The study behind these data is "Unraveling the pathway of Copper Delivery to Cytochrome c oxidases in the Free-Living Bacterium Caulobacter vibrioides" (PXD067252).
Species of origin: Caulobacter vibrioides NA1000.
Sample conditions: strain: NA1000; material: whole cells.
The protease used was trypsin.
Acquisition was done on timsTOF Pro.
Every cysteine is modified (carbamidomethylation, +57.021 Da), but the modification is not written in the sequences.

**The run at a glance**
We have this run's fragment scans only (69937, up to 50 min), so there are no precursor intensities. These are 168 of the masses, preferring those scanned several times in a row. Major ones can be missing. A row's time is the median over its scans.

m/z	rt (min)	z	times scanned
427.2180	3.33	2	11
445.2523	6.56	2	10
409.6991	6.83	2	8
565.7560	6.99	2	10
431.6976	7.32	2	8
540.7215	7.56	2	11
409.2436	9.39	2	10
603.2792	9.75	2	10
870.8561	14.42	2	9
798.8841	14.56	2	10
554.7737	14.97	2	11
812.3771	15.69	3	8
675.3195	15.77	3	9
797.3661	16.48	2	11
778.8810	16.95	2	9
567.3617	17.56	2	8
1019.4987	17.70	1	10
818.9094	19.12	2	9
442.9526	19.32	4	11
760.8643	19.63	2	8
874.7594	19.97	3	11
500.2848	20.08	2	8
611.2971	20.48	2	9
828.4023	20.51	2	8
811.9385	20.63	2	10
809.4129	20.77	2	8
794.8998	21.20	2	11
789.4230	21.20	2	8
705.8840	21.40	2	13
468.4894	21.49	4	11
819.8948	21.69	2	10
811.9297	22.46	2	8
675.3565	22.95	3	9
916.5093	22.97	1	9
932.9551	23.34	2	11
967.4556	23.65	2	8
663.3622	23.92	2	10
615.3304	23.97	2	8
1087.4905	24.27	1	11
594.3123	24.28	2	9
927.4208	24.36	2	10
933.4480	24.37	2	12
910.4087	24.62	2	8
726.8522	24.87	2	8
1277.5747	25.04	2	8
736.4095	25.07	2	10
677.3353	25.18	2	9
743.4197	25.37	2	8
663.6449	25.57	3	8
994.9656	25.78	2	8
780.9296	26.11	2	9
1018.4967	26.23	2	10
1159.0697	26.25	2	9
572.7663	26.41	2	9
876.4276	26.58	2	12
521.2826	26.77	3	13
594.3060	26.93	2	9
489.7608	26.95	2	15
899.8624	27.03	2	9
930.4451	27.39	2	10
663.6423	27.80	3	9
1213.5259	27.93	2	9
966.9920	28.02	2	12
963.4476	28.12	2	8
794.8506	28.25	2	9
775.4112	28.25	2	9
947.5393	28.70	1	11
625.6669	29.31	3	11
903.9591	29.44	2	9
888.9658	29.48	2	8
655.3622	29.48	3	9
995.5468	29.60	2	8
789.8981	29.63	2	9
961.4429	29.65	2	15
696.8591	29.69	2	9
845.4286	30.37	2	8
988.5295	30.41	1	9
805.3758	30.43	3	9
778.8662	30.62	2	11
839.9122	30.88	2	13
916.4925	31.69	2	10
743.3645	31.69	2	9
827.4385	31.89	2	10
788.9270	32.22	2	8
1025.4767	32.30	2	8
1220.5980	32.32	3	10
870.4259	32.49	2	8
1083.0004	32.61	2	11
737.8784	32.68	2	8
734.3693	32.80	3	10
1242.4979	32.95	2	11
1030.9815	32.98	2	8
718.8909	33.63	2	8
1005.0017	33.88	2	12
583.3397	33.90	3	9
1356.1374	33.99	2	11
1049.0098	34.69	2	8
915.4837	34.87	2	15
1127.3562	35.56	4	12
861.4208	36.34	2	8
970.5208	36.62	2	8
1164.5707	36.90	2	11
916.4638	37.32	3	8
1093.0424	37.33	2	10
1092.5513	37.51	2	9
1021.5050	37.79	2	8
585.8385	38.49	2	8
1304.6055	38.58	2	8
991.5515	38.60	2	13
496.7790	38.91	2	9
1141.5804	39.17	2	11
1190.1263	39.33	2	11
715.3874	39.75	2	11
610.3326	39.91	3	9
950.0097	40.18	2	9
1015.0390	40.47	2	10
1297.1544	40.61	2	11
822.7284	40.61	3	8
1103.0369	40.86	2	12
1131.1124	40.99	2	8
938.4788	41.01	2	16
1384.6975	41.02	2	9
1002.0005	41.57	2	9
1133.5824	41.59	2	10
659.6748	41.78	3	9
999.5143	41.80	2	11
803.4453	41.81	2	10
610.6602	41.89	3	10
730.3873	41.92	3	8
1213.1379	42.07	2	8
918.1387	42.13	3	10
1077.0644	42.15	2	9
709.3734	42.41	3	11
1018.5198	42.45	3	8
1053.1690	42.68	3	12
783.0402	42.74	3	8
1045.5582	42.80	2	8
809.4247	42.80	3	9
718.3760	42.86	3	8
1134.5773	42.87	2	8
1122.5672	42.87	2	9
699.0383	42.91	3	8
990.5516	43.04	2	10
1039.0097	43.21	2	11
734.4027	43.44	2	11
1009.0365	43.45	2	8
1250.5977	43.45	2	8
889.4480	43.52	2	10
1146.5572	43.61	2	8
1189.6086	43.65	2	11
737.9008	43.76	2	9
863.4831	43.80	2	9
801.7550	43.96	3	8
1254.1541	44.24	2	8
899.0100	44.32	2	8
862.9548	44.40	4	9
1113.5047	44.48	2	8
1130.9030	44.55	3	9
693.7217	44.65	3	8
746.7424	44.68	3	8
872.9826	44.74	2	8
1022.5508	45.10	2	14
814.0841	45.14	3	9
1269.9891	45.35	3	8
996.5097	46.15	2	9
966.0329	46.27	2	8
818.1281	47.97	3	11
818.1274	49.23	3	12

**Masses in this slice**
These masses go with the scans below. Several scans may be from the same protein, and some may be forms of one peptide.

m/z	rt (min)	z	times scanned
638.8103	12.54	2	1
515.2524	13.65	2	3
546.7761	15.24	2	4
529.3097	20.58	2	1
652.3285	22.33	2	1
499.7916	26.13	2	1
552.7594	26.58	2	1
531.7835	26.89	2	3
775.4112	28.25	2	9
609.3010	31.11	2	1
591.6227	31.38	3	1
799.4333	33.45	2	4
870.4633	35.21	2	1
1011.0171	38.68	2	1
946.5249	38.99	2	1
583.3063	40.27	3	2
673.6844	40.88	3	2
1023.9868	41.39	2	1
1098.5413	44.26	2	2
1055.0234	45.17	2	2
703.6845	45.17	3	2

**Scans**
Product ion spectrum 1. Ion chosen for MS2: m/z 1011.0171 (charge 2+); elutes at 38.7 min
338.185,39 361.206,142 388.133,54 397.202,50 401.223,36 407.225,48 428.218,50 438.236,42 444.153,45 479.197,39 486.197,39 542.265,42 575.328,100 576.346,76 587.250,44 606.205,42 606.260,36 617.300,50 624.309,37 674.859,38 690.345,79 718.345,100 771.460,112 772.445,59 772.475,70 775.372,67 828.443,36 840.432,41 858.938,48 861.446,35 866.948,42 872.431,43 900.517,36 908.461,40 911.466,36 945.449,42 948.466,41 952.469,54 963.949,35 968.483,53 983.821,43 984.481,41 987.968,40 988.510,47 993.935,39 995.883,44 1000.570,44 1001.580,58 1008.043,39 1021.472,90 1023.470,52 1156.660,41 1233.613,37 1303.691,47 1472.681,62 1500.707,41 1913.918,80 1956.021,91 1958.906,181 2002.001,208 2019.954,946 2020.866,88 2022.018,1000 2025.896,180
Candidate peptides:
  VTGDMTIM[+15.9949]GVTQPVTLDVK | 90%
From: YceI-like domain protein (CCNA_02203, A0A0H3C990)
Fragment annotation: 361.206 y(3), 587.250 b(6)-H2O, 718.345 b(7), 771.460 y(7), 1000.570 y(9), 1021.472 b(10), 1156.660 y(11), 1303.691 y(12)

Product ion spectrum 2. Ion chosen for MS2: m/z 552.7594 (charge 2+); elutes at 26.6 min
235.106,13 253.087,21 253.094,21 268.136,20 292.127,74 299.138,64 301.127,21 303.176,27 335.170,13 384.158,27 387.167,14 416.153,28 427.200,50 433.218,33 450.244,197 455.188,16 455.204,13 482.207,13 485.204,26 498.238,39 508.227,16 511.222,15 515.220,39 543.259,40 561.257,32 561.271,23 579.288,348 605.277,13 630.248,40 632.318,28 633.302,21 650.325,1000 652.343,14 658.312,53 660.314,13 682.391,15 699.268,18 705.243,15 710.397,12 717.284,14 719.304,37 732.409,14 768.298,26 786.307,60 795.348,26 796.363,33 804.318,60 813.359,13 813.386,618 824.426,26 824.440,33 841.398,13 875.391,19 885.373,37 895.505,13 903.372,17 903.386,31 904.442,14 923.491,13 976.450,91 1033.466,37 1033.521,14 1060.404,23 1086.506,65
Candidate peptides:
  AGYYAEFQR | 99%
From: Adenylosuccinate lyase (CCNA_02572, A0A0H3CCG5)
Fragment annotation: 235.106 internal-YA, 292.127 b(3), 303.176 y(2), 433.218 y(3)-NH3, 450.244 y(3), 455.188 b(4), 561.271 y(4)-H2O, 579.288 y(4), 632.318 y(5)-H2O, 633.302 y(5)-NH3, 650.325 y(5), 796.363 y(6)-NH3, 813.386 y(6), 976.450 y(7), 1033.466 y(8)

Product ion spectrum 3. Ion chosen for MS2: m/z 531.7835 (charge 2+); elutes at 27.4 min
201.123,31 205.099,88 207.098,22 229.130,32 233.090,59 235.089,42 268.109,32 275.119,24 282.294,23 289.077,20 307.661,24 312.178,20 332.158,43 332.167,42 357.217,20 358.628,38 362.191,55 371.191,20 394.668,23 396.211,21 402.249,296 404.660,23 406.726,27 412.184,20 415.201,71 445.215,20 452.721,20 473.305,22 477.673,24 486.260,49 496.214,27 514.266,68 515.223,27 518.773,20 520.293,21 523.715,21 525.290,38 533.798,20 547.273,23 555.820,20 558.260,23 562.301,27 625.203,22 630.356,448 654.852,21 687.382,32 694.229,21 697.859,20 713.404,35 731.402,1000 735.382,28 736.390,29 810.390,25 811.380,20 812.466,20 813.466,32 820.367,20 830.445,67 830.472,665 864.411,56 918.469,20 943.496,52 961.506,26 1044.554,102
Candidate peptides:
  TMVTVEGVAR | 99%
From: 2-polyprenylphenol 6-hydroxylase accessory protein UbiB (ubiB, A0A0H3CCL8)
Fragment annotation: 201.123 internal-VT, 205.099 a(2), 229.130 y(2)-NH3, 332.167 b(3), 402.249 y(4), 415.201 b(4)-H2O, 514.266 b(5)-H2O, 630.356 y(6), 713.404 y(7)-H2O, 731.402 y(7), 812.466 y(8)-H2O, 830.472 y(8), 943.496 y(9)-H2O, 961.506 y(9)

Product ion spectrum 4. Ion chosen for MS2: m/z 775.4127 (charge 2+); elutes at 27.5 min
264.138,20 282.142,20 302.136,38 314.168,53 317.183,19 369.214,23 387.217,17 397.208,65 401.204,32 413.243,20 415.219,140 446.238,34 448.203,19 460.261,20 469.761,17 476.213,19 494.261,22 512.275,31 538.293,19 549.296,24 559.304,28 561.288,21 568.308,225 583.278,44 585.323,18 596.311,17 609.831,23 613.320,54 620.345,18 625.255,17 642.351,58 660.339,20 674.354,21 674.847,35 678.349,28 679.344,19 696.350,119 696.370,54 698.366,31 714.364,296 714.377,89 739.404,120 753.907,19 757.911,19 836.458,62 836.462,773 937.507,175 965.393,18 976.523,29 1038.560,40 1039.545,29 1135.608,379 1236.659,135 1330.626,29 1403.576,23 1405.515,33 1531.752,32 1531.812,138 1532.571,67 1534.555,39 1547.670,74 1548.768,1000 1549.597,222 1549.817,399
Candidate peptides:
  LAETPTTPPPVAAER | 99%
From: 2-polyprenylphenol 6-hydroxylase accessory protein UbiB (ubiB, A0A0H3CCL8)
Fragment annotation: 302.136 internal-AET, 314.168 b(3), 397.208 b(4)-H2O, 401.204 internal-TPTT, 415.219 b(4), 446.238 y(4), 460.261 y(9)-H2O²⁺, 494.261 b(5)-H2O, 512.275 b(5), 559.304 y(11)-H2O²⁺, 568.308 y(11)²⁺, 585.323 a(6), 609.831 y(12)-H2O²⁺, 613.320 b(6), 642.351 y(6), 674.354 y(13)-H2O²⁺, 674.847 y(13)-NH3²⁺, 696.350 b(7)-H2O, 714.364 b(7), 739.404 y(7), 836.462 y(8), 937.507 y(9), 1038.560 y(10), 1135.608 y(11), 1236.659 y(12), 1549.817 precursor

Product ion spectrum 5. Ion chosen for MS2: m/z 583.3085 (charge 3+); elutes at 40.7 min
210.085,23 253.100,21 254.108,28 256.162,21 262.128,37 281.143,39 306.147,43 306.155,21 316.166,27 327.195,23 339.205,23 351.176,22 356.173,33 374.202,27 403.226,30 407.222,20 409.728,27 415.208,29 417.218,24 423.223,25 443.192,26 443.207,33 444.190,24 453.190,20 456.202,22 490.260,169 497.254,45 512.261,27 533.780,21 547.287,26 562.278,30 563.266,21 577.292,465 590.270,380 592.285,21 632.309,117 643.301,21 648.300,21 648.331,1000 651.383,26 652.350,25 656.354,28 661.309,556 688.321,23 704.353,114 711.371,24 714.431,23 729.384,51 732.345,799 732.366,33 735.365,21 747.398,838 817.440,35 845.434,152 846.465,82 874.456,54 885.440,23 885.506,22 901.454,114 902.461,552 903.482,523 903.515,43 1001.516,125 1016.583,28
Candidate peptides:
  HAAYFAALGVVASSVER | 99%
From: Adenylosuccinate lyase (CCNA_02572, A0A0H3CCG5)
Fragment annotation: 262.128 b(3)-H2O, 306.147 internal-AAY, 374.202 y(7)²⁺, 403.226 y(3), 415.208 a(4), 423.223 b(8)²⁺, 443.207 b(4), 490.260 y(4), 562.278 a(5), 577.292 y(5), 590.270 b(5), 643.301 b(6)-H2O, 648.331 y(6), 661.309 b(6), 704.353 a(7), 729.384 y(7)-H2O, 732.345 b(7), 747.398 y(7), 817.440 a(8), 845.434 b(8), 846.465 y(8), 874.456 precursor²⁺, 902.461 b(9), 903.482 y(9), 1001.516 b(10), 1016.583 y(10)

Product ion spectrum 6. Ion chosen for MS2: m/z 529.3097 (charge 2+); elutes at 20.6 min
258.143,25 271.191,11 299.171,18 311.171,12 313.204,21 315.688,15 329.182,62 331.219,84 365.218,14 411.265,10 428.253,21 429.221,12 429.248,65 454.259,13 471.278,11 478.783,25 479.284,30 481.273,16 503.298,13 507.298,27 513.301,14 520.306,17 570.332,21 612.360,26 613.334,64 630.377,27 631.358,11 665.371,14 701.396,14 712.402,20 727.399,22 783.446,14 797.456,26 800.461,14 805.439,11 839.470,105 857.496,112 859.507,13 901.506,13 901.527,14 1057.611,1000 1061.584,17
Candidate peptides:
  TVGAVALDRR | 99%
From: Isoaspartyl peptidase (CCNA_00612, A0A0H3C7D4)
Fragment annotation: 258.143 b(3), 299.171 internal-GAVA, 311.171 b(4)-H2O, 315.688 y(5)²⁺, 329.182 b(4), 331.219 y(2), 365.218 y(6)²⁺, 428.253 b(5), 429.221 y(3)-NH3, 429.248 y(8)²⁺, 478.783 y(9)²⁺, 479.284 y(9)²⁺ isotope, 481.273 b(6)-H2O, 520.306 precursor-H2O²⁺, 612.360 b(7), 613.334 y(5)-NH3, 630.377 y(5), 712.402 y(6)-NH3, 727.399 b(8), 783.446 y(7)-NH3, 800.461 y(7), 839.470 y(8)-H2O, 857.496 y(8), 1057.611 precursor

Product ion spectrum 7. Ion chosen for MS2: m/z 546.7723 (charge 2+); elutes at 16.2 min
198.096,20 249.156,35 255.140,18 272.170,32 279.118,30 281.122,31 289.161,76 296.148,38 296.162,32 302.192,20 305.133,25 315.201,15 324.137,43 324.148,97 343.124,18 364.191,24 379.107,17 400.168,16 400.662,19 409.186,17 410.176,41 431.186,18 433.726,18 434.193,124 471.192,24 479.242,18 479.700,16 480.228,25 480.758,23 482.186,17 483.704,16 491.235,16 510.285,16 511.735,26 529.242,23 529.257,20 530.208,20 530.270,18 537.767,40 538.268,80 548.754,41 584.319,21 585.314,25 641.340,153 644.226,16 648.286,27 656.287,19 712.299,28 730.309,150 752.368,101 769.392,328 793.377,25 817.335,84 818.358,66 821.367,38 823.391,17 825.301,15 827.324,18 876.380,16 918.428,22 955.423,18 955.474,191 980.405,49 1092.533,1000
Candidate peptides:
  HWQGGPSAPR | 99%
From: LuxR-like DNA-binding protein (CCNA_00823, A0A0H3C4P0)
Fragment annotation: 255.140 y(2)-NH3, 272.170 y(2), 296.148 a(2), 324.148 b(2), 434.193 b(3)-H2O, 537.767 precursor-H2O²⁺, 538.268 precursor-NH3²⁺, 584.319 y(6), 641.340 y(7), 752.368 y(8)-NH3, 769.392 y(8), 793.377 a(8), 821.367 b(8), 918.428 b(9), 955.474 y(9), 1092.533 precursor

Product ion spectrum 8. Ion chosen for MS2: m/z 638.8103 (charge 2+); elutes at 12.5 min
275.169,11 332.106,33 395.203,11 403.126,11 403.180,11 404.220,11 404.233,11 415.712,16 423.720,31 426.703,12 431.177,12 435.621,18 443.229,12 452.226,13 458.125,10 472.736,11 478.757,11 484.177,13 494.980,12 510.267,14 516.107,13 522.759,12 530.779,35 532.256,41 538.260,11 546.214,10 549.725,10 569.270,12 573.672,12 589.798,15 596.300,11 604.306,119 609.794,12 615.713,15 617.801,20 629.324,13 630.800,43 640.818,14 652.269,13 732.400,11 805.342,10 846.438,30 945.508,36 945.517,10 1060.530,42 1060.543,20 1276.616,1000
Candidate peptides:
  SEDVNKAETAGR | 99%
From: Transporter, major facilitator superfamily (CCNA_00339, A0A0H3C6K2)
Fragment annotation: 332.106 b(3), 403.180 a(4), 404.220 y(4), 423.720 y(8)²⁺, 431.177 b(4), 530.779 y(10)²⁺, 604.306 y(6), 732.400 y(7), 846.438 y(8), 945.508 y(9), 1060.543 y(10), 1276.616 precursor

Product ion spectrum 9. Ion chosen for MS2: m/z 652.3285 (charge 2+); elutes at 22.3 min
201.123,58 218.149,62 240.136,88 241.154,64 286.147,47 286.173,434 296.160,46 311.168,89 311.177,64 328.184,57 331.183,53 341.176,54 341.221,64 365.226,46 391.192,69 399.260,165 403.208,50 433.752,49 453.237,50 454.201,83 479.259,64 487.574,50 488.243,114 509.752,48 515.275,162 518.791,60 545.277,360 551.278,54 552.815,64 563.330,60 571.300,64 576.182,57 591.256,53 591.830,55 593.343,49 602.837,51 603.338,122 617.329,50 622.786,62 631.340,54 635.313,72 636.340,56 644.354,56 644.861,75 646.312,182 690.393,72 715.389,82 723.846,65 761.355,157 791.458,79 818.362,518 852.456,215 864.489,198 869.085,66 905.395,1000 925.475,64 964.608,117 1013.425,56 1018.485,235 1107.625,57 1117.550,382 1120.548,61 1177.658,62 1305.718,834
Candidate peptides:
  SVVISGDTGPSER | 99%
From: Metal-dependent hydrolase (CCNA_01234, A0A0H3C616)
Fragment annotation: 201.123 internal-IS, 286.147 y(2)-H2O, 286.173 b(3), 391.192 y(3), 399.260 b(4), 488.243 y(4), 509.752 y(10)²⁺, 545.277 y(5), 646.312 y(6), 761.355 y(7), 818.362 y(8), 905.395 y(9), 1018.485 y(10), 1117.550 y(11)

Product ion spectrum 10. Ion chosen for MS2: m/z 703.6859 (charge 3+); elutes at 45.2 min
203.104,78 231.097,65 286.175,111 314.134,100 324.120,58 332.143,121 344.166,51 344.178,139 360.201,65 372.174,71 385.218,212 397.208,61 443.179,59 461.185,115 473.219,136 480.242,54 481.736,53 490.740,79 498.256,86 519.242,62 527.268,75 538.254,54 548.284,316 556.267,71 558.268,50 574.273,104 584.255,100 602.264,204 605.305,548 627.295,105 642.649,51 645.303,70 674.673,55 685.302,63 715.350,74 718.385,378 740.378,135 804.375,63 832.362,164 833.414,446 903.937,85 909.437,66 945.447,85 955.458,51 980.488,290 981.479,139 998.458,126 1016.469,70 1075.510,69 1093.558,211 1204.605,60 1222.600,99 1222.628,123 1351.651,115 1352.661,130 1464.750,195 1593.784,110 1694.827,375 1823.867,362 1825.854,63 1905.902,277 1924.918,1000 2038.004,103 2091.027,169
Candidate peptides:
  ALTETELEELFDLGYHTK | 99%
From: Adenylosuccinate lyase (CCNA_02572, A0A0H3CCG5)
Fragment annotation: 203.104 internal-TE-CO, 231.097 internal-TE, 286.175 b(3), 314.134 internal-TET-H2O, 332.143 internal-TET, 344.178 internal-LTE, 372.174 internal-ELE, 385.218 y(3), 397.208 b(4)-H2O, 461.185 internal-TETE, 481.736 y(8)-H2O²⁺, 490.740 y(8)²⁺, 498.256 b(5)-H2O, 519.242 internal-EELF, 548.284 y(4), 605.305 y(5), 627.295 b(6)-H2O, 645.303 b(6), 718.385 y(6), 740.378 b(7)-H2O, 833.414 y(7), 903.937 y(15)-NH3²⁺, 980.488 y(8), 998.458 b(9)-H2O, 1016.469 b(9), 1093.558 y(9), 1204.605 y(10)-H2O, 1222.600 y(10), 1351.651 y(11), 1352.661 y(11) isotope, 1464.750 y(12), 1593.784 y(13), 1694.827 y(14), 1823.867 y(15), 1924.918 y(16), 2038.004 y(17)

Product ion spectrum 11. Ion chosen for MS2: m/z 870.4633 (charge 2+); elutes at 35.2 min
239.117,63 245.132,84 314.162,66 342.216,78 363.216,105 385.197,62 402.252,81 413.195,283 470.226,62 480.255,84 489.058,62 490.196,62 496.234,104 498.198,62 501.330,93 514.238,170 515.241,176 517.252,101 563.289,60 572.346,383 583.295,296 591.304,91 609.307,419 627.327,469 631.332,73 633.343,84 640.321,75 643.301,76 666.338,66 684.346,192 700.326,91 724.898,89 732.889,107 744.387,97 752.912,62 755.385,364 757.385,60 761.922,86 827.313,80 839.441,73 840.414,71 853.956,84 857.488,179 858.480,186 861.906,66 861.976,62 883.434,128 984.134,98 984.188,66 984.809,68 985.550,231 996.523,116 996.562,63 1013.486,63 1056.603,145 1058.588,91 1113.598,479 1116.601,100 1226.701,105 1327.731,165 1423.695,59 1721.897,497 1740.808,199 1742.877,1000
Candidate peptides:
  AFGHTIGAGAIGDAVNIR | 99%
From: YceI-like domain protein (CCNA_02203, A0A0H3C990)
Fragment annotation: 385.197 a(4), 402.252 y(3), 413.195 b(4), 496.234 b(5)-H2O, 514.238 b(5), 572.346 y(5), 609.307 b(6)-H2O, 627.327 b(6), 666.338 b(7)-H2O, 684.346 b(7), 732.889 y(15)²⁺, 744.387 y(7), 752.912 y(16)-NH3²⁺, 755.385 b(8), 857.488 y(8), 883.434 b(10), 985.550 y(10), 996.523 b(11), 1113.598 y(12), 1226.701 y(13), 1327.731 y(14)

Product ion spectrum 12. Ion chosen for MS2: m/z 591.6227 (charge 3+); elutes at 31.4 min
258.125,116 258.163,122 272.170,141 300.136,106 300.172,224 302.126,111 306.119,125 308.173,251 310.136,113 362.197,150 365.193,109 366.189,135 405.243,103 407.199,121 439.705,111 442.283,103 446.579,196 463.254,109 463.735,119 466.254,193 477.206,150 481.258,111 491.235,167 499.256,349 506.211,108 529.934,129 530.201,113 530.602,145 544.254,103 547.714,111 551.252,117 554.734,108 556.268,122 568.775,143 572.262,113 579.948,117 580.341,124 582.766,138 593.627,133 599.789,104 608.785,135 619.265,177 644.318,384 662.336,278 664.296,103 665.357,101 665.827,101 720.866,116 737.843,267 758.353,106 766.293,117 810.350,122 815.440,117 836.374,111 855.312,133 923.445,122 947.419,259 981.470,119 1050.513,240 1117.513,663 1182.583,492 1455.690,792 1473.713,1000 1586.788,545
Candidate peptides:
  GELWAVHGGGFYHSQK | 99%
From: Cytochrome c domain membrane protein (CCNA_02690, A0A0H3C9R9)
Fragment annotation: 308.173 internal-AVH, 362.197 y(3), 365.193 internal-AVHG, 481.258 y(4)-H2O, 499.256 y(4), 556.268 b(11)²⁺, 599.789 y(11)-H2O²⁺, 608.785 y(11)²⁺, 644.318 y(12)²⁺, 662.336 y(5), 923.445 y(8), 1117.513 y(10), 1455.690 y(13)-H2O, 1473.713 y(13), 1586.788 y(14)

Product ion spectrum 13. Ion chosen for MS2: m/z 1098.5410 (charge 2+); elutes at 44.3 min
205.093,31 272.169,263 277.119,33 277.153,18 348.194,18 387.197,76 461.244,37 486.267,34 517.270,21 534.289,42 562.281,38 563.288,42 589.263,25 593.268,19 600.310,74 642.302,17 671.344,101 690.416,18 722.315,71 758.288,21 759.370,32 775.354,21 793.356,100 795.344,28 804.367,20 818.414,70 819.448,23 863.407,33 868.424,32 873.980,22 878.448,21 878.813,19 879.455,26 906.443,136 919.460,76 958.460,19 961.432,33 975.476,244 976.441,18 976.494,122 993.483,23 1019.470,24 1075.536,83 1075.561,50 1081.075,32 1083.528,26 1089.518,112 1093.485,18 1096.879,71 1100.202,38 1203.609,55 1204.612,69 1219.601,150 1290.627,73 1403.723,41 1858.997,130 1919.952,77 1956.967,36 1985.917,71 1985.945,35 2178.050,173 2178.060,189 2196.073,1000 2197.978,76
Candidate peptides:
  FEIATCAISGAVGTFANVDPR | 99%
From: Adenylosuccinate lyase (CCNA_02572, A0A0H3CCG5)
Fragment annotation: 272.169 y(2), 277.119 b(2), 387.197 y(3), 461.244 b(4), 486.267 y(4), 534.289 a(5), 562.281 b(5), 600.310 y(5), 671.344 y(6), 722.315 b(6), 775.354 b(7)-H2O, 793.356 b(7), 818.414 y(7), 868.424 y(17)²⁺, 878.448 a(8), 906.443 b(8), 919.460 y(8), 958.460 y(9)-H2O, 975.476 b(9)-H2O, 976.494 y(9), 993.483 b(9), 1075.561 y(10), 1089.518 precursor-H2O²⁺, 1203.609 y(12), 1204.612 y(12) isotope, 1290.627 y(13), 1403.723 y(14), 1919.952 y(19), 2196.073 precursor

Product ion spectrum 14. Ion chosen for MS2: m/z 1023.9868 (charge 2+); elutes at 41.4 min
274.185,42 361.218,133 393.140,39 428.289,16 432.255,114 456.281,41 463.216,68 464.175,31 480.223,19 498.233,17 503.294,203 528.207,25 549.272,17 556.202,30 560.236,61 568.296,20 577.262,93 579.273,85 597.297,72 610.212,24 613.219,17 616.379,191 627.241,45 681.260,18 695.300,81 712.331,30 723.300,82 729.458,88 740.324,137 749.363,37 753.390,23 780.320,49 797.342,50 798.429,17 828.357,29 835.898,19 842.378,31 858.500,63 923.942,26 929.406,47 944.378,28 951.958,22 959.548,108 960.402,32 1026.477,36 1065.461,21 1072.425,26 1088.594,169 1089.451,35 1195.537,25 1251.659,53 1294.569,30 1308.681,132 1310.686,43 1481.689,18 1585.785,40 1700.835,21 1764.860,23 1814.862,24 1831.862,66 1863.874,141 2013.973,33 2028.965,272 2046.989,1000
Candidate peptides:
  GSAPNAVGVVEMDASIMDGAR | 90%
From: Isoaspartyl peptidase (CCNA_00612, A0A0H3C7D4)
Fragment annotation: 480.223 b(6)-H2O, 498.233 b(6), 597.297 b(7), 749.363 y(7), 753.390 b(9), 951.958 y(19)²⁺, 1294.569 y(12), 1481.689 b(16)-NH3, 1814.862 y(18)-NH3, 1831.862 y(18)
Likely also present: AIYDNYGYETEILAASVR/2 at m/z 1024.51, with 361.218 y(3), 432.255 y(4), 463.216 b(4), 503.294 y(5), 577.262 b(5), 616.379 y(6), 729.458 y(7), 740.324 b(6), 797.342 b(7), 858.500 y(8), 959.548 y(9), 1088.594 y(10), 1089.451 b(9), 1251.659 y(11), 1308.681 y(12), 1585.785 y(14), 1863.874 y(16)

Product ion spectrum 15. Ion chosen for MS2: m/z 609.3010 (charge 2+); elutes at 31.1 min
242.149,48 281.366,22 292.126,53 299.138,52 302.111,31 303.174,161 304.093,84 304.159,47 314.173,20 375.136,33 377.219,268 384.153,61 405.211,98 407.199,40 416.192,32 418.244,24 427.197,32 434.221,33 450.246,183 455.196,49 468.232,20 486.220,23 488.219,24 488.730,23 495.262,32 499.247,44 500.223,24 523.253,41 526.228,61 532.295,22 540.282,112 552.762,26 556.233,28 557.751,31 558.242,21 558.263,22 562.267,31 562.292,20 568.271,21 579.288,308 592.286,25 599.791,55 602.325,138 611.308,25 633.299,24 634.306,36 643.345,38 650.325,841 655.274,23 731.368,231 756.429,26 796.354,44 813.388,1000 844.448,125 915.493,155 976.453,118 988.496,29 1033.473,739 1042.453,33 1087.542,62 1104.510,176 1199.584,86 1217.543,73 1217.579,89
Compared with scan 2, the neutral mass is about 113.08 Da heavier. Shared peaks include scan 2's y(2), y(3), y(4), y(5), y(6), y(7) and y(8). Shifted by that mass: that scan's b(3) to 405.211 (b(4) here), b(4) to 568.271 (b(5) here).
Candidate peptides:
  LAGYYAEFQR | 99%
From: Adenylosuccinate lyase (CCNA_02572, A0A0H3CCG5)
Fragment annotation: 242.149 b(3), 292.126 internal-AGY, 303.174 y(2), 377.219 a(4), 384.153 internal-GYY, 405.211 b(4), 407.199 y(6)²⁺, 450.246 y(3), 488.730 y(7)²⁺, 540.282 a(5), 552.762 y(9)²⁺, 562.267 y(4)-NH3, 568.271 b(5), 579.288 y(4), 633.299 y(5)-NH3, 650.325 y(5), 796.354 y(6)-NH3, 813.388 y(6), 976.453 y(7), 1033.473 y(8), 1104.510 y(9)

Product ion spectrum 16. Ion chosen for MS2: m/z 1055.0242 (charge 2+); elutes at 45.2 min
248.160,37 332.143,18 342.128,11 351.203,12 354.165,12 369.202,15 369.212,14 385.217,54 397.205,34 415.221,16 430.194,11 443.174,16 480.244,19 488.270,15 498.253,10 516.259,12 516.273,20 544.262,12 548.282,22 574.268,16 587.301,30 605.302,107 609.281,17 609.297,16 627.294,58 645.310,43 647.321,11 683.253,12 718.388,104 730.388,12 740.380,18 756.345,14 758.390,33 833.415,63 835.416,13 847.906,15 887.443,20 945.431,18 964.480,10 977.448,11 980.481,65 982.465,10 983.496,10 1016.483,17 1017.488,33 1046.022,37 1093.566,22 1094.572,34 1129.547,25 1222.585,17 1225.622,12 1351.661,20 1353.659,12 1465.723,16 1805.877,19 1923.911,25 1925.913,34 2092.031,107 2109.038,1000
The same neutral mass as scan 10, at another charge and at about the same time. The peaks in common include that scan's y(3), y(4), y(5), y(6), y(7), y(8), y(9) and y(11).
Candidate peptides:
  ALTETELEELFDLGYHTK | 99%
From: Adenylosuccinate lyase (CCNA_02572, A0A0H3CCG5)
Fragment annotation: 248.160 y(2), 332.143 internal-TET, 385.217 y(3), 397.205 b(4)-H2O, 415.221 b(4), 488.270 a(5), 498.253 b(5)-H2O, 516.273 b(5), 548.282 y(4), 587.301 y(5)-H2O, 605.302 y(5), 627.294 b(6)-H2O, 645.310 b(6), 718.388 y(6), 740.380 b(7)-H2O, 758.390 b(7), 833.415 y(7), 847.906 y(14)²⁺, 887.443 b(8), 980.481 y(8), 1016.483 b(9), 1046.022 precursor-H2O²⁺, 1093.566 y(9), 1129.547 b(10), 1351.661 y(11), 1805.877 y(15)-H2O, 2109.038 precursor

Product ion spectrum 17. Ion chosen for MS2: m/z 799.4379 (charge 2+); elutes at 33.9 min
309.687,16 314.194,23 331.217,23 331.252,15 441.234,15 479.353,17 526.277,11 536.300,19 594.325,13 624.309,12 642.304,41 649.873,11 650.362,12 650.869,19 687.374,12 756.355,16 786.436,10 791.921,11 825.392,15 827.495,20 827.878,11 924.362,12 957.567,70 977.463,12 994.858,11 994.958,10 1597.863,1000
Candidate peptides:
  IGELGGDGGLIAVDRR | 90%
From: Isoaspartyl peptidase (CCNA_00612, A0A0H3C7D4)
Fragment annotation: 314.194 y(2)-NH3, 331.217 y(2), 536.300 y(10)²⁺, 624.309 b(7)-H2O, 642.304 b(7), 649.873 y(13)²⁺, 756.355 b(9), 1597.863 precursor

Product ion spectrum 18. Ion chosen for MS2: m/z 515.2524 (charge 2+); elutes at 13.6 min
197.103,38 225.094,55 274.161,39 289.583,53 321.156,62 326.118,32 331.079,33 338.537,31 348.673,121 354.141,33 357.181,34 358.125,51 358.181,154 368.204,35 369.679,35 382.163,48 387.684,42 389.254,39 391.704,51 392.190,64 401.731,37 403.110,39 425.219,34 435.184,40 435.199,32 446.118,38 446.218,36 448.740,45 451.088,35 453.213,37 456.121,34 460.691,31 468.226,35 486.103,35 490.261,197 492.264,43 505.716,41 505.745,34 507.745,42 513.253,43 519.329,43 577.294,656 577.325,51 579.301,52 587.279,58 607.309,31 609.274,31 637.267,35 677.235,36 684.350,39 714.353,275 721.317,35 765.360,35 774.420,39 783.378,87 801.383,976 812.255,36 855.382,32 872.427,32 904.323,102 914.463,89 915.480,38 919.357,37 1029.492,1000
Candidate peptides:
  DISHSSVER | 99%
From: Adenylosuccinate lyase (CCNA_02572, A0A0H3CCG5)
Fragment annotation: 348.673 y(6)-H2O²⁺, 392.190 y(7)-H2O²⁺, 435.199 b(4)-H2O, 453.213 b(4), 490.261 y(4), 577.294 y(5), 714.353 y(6), 783.378 y(7)-H2O, 801.383 y(7), 855.382 b(8), 914.463 y(8), 1029.492 precursor

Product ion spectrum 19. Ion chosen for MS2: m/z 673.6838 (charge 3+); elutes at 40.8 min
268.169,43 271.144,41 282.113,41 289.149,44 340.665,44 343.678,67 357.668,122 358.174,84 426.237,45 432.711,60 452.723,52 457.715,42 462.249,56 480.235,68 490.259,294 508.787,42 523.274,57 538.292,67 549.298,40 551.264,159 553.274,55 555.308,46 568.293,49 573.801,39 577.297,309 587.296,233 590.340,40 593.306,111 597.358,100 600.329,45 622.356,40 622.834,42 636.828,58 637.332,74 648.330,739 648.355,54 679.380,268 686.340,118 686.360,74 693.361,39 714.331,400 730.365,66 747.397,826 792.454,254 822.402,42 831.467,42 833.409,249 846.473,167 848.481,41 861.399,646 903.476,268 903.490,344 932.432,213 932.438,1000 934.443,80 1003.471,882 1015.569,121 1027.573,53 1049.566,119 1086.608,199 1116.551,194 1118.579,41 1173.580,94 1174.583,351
Against scan 5, the neutral mass is about 271.13 Da heavier. Recurring here: that scan's y(4), y(5), y(6), y(7), y(8) and y(9). Shifted by that mass: scan 5's b(4) to 714.331 (b(6) here), b(5) to 861.399 (b(7) here), b(6) to 932.438 (b(8) here), b(7) to 1003.471 (b(9) here), b(8) to 1116.551 (b(10) here).
Candidate peptides:
  DRHAAYFAALGVVASSVER | 99%
From: Adenylosuccinate lyase (CCNA_02572, A0A0H3CCG5)
Fragment annotation: 289.149 y(5)²⁺, 357.668 b(6)²⁺, 457.715 b(8)-H2O²⁺, 480.235 b(4), 490.259 y(4), 508.787 y(10)²⁺, 523.274 a(5), 551.264 b(5), 577.297 y(5), 587.296 b(11)²⁺, 636.828 b(12)²⁺, 637.332 b(12)²⁺ isotope, 648.330 y(6), 686.340 a(6), 686.360 b(13)²⁺, 714.331 b(6), 730.365 y(7)-NH3, 747.397 y(7), 833.409 a(7), 846.473 y(8), 861.399 b(7), 903.490 y(9), 932.438 b(8), 1003.471 b(9), 1116.551 b(10), 1173.580 b(11)

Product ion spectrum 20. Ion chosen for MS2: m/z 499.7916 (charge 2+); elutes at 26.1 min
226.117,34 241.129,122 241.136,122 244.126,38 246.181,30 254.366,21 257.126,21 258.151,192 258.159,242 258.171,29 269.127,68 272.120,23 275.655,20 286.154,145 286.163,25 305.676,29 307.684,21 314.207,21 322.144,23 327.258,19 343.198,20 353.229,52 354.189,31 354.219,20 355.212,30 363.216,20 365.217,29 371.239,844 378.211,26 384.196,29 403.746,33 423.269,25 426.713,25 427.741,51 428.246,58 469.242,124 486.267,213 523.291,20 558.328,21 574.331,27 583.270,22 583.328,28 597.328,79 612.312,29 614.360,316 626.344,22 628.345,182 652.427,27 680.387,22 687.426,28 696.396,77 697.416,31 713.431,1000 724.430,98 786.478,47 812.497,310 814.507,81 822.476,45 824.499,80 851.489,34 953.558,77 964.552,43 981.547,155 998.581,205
Candidate peptides:
  WVVKDPVR | 99%
From: Transporter, major facilitator superfamily (CCNA_00339, A0A0H3C6K2)
Fragment annotation: 258.159 a(2), 286.154 b(2), 307.684 y(5)²⁺, 343.198 internal-VKD, 353.229 y(3)-H2O, 371.239 y(3), 469.242 y(4)-NH3, 486.267 y(4), 597.328 y(5)-NH3, 614.360 y(5), 628.345 b(5), 696.396 y(6)-NH3, 713.431 y(6), 812.497 y(7), 998.581 precursor

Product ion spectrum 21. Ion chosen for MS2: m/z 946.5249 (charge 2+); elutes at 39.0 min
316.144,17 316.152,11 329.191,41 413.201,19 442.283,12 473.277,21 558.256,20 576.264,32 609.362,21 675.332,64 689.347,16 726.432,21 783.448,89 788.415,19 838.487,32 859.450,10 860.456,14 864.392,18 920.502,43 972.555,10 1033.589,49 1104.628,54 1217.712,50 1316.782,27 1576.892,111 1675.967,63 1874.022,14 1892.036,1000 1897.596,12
Candidate peptides:
  TDVPYVIALHGGAGVIPGR | 99%
From: Isoaspartyl peptidase (CCNA_00612, A0A0H3C7D4)
Fragment annotation: 316.152 b(3), 329.191 y(3), 413.201 b(4), 442.283 y(4), 473.277 internal-PYVI, 558.256 b(5)-H2O, 576.264 b(5), 609.362 y(13)²⁺, 675.332 b(6), 726.432 y(8), 783.448 y(9), 788.415 b(7), 838.487 y(17)²⁺, 859.450 b(8), 920.502 y(10), 972.555 b(9), 1033.589 y(11), 1104.628 y(12), 1217.712 y(13), 1316.782 y(14), 1576.892 y(16), 1675.967 y(17), 1892.036 precursor

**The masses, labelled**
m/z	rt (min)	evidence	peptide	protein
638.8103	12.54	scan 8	SEDVNKAETAGR	Transporter, major facilitator superfamily (A0A0H3C6K2)
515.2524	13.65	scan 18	DISHSSVER	Adenylosuccinate lyase (A0A0H3CCG5)
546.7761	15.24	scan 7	HWQGGPSAPR	LuxR-like DNA-binding protein (A0A0H3C4P0)
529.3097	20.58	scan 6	TVGAVALDRR	Isoaspartyl peptidase (A0A0H3C7D4)
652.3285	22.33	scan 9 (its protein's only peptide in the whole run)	SVVISGDTGPSER	Metal-dependent hydrolase (A0A0H3C616) (rests on one peptide)
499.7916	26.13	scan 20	WVVKDPVR	Transporter, major facilitator superfamily (A0A0H3C6K2)
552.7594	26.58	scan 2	AGYYAEFQR	Adenylosuccinate lyase (A0A0H3CCG5)
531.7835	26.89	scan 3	TMVTVEGVAR	ubiB
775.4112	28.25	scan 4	LAETPTTPPPVAAER	ubiB
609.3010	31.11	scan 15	LAGYYAEFQR	Adenylosuccinate lyase (A0A0H3CCG5)
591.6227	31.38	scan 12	GELWAVHGGGFYHSQK	Cytochrome c domain membrane protein (A0A0H3C9R9)
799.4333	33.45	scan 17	IGELGGDGGLIAVDRR	Isoaspartyl peptidase (A0A0H3C7D4)
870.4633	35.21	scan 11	AFGHTIGAGAIGDAVNIR	YceI-like domain protein (A0A0H3C990)
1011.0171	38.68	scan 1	VTGDMTIM[+15.9949]GVTQPVTLDVK	YceI-like domain protein (A0A0H3C990)
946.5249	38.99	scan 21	TDVPYVIALHGGAGVIPGR	Isoaspartyl peptidase (A0A0H3C7D4)
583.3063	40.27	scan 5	HAAYFAALGVVASSVER	Adenylosuccinate lyase (A0A0H3CCG5)
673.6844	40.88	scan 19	DRHAAYFAALGVVASSVER	Adenylosuccinate lyase (A0A0H3CCG5)
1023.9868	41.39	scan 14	GSAPNAVGVVEMDASIMDGAR	Isoaspartyl peptidase (A0A0H3C7D4)
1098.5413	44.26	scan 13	FEIATCAISGAVGTFANVDPR	Adenylosuccinate lyase (A0A0H3CCG5)
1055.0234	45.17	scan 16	ALTETELEELFDLGYHTK	Adenylosuccinate lyase (A0A0H3CCG5)
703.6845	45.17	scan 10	ALTETELEELFDLGYHTK	Adenylosuccinate lyase (A0A0H3CCG5)

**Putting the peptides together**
- Scans 1 and 11: 2 peptides of YceI-like domain protein (CCNA_02203, A0A0H3C990). These scans cover residues 123-141 and 167-184 of its 192 residues.
- Scans 2, 5, 10, 13, 15, 16, 18 and 19: 7 peptides of Adenylosuccinate lyase (CCNA_02572, A0A0H3CCG5). These scans cover residues 157-166, 176-196, 220-238, 305-313 and 405-422 of its 436 residues.
- Scans 3 and 4: 2 peptides of 2-polyprenylphenol 6-hydroxylase accessory protein UbiB (ubiB, A0A0H3CCL8). These scans cover residues 404-413 and 460-474 of its 502 residues.
- Scans 6, 14, 17 and 21: 4 peptides of Isoaspartyl peptidase (CCNA_00612, A0A0H3C7D4). These scans cover residues 2-20, 68-88, 165-174 and 252-267 of its 294 residues.
- Scans 8 and 20: 2 peptides of Transporter, major facilitator superfamily (CCNA_00339, A0A0H3C6K2). These scans cover residues 7-18 and 199-206 of its 438 residues.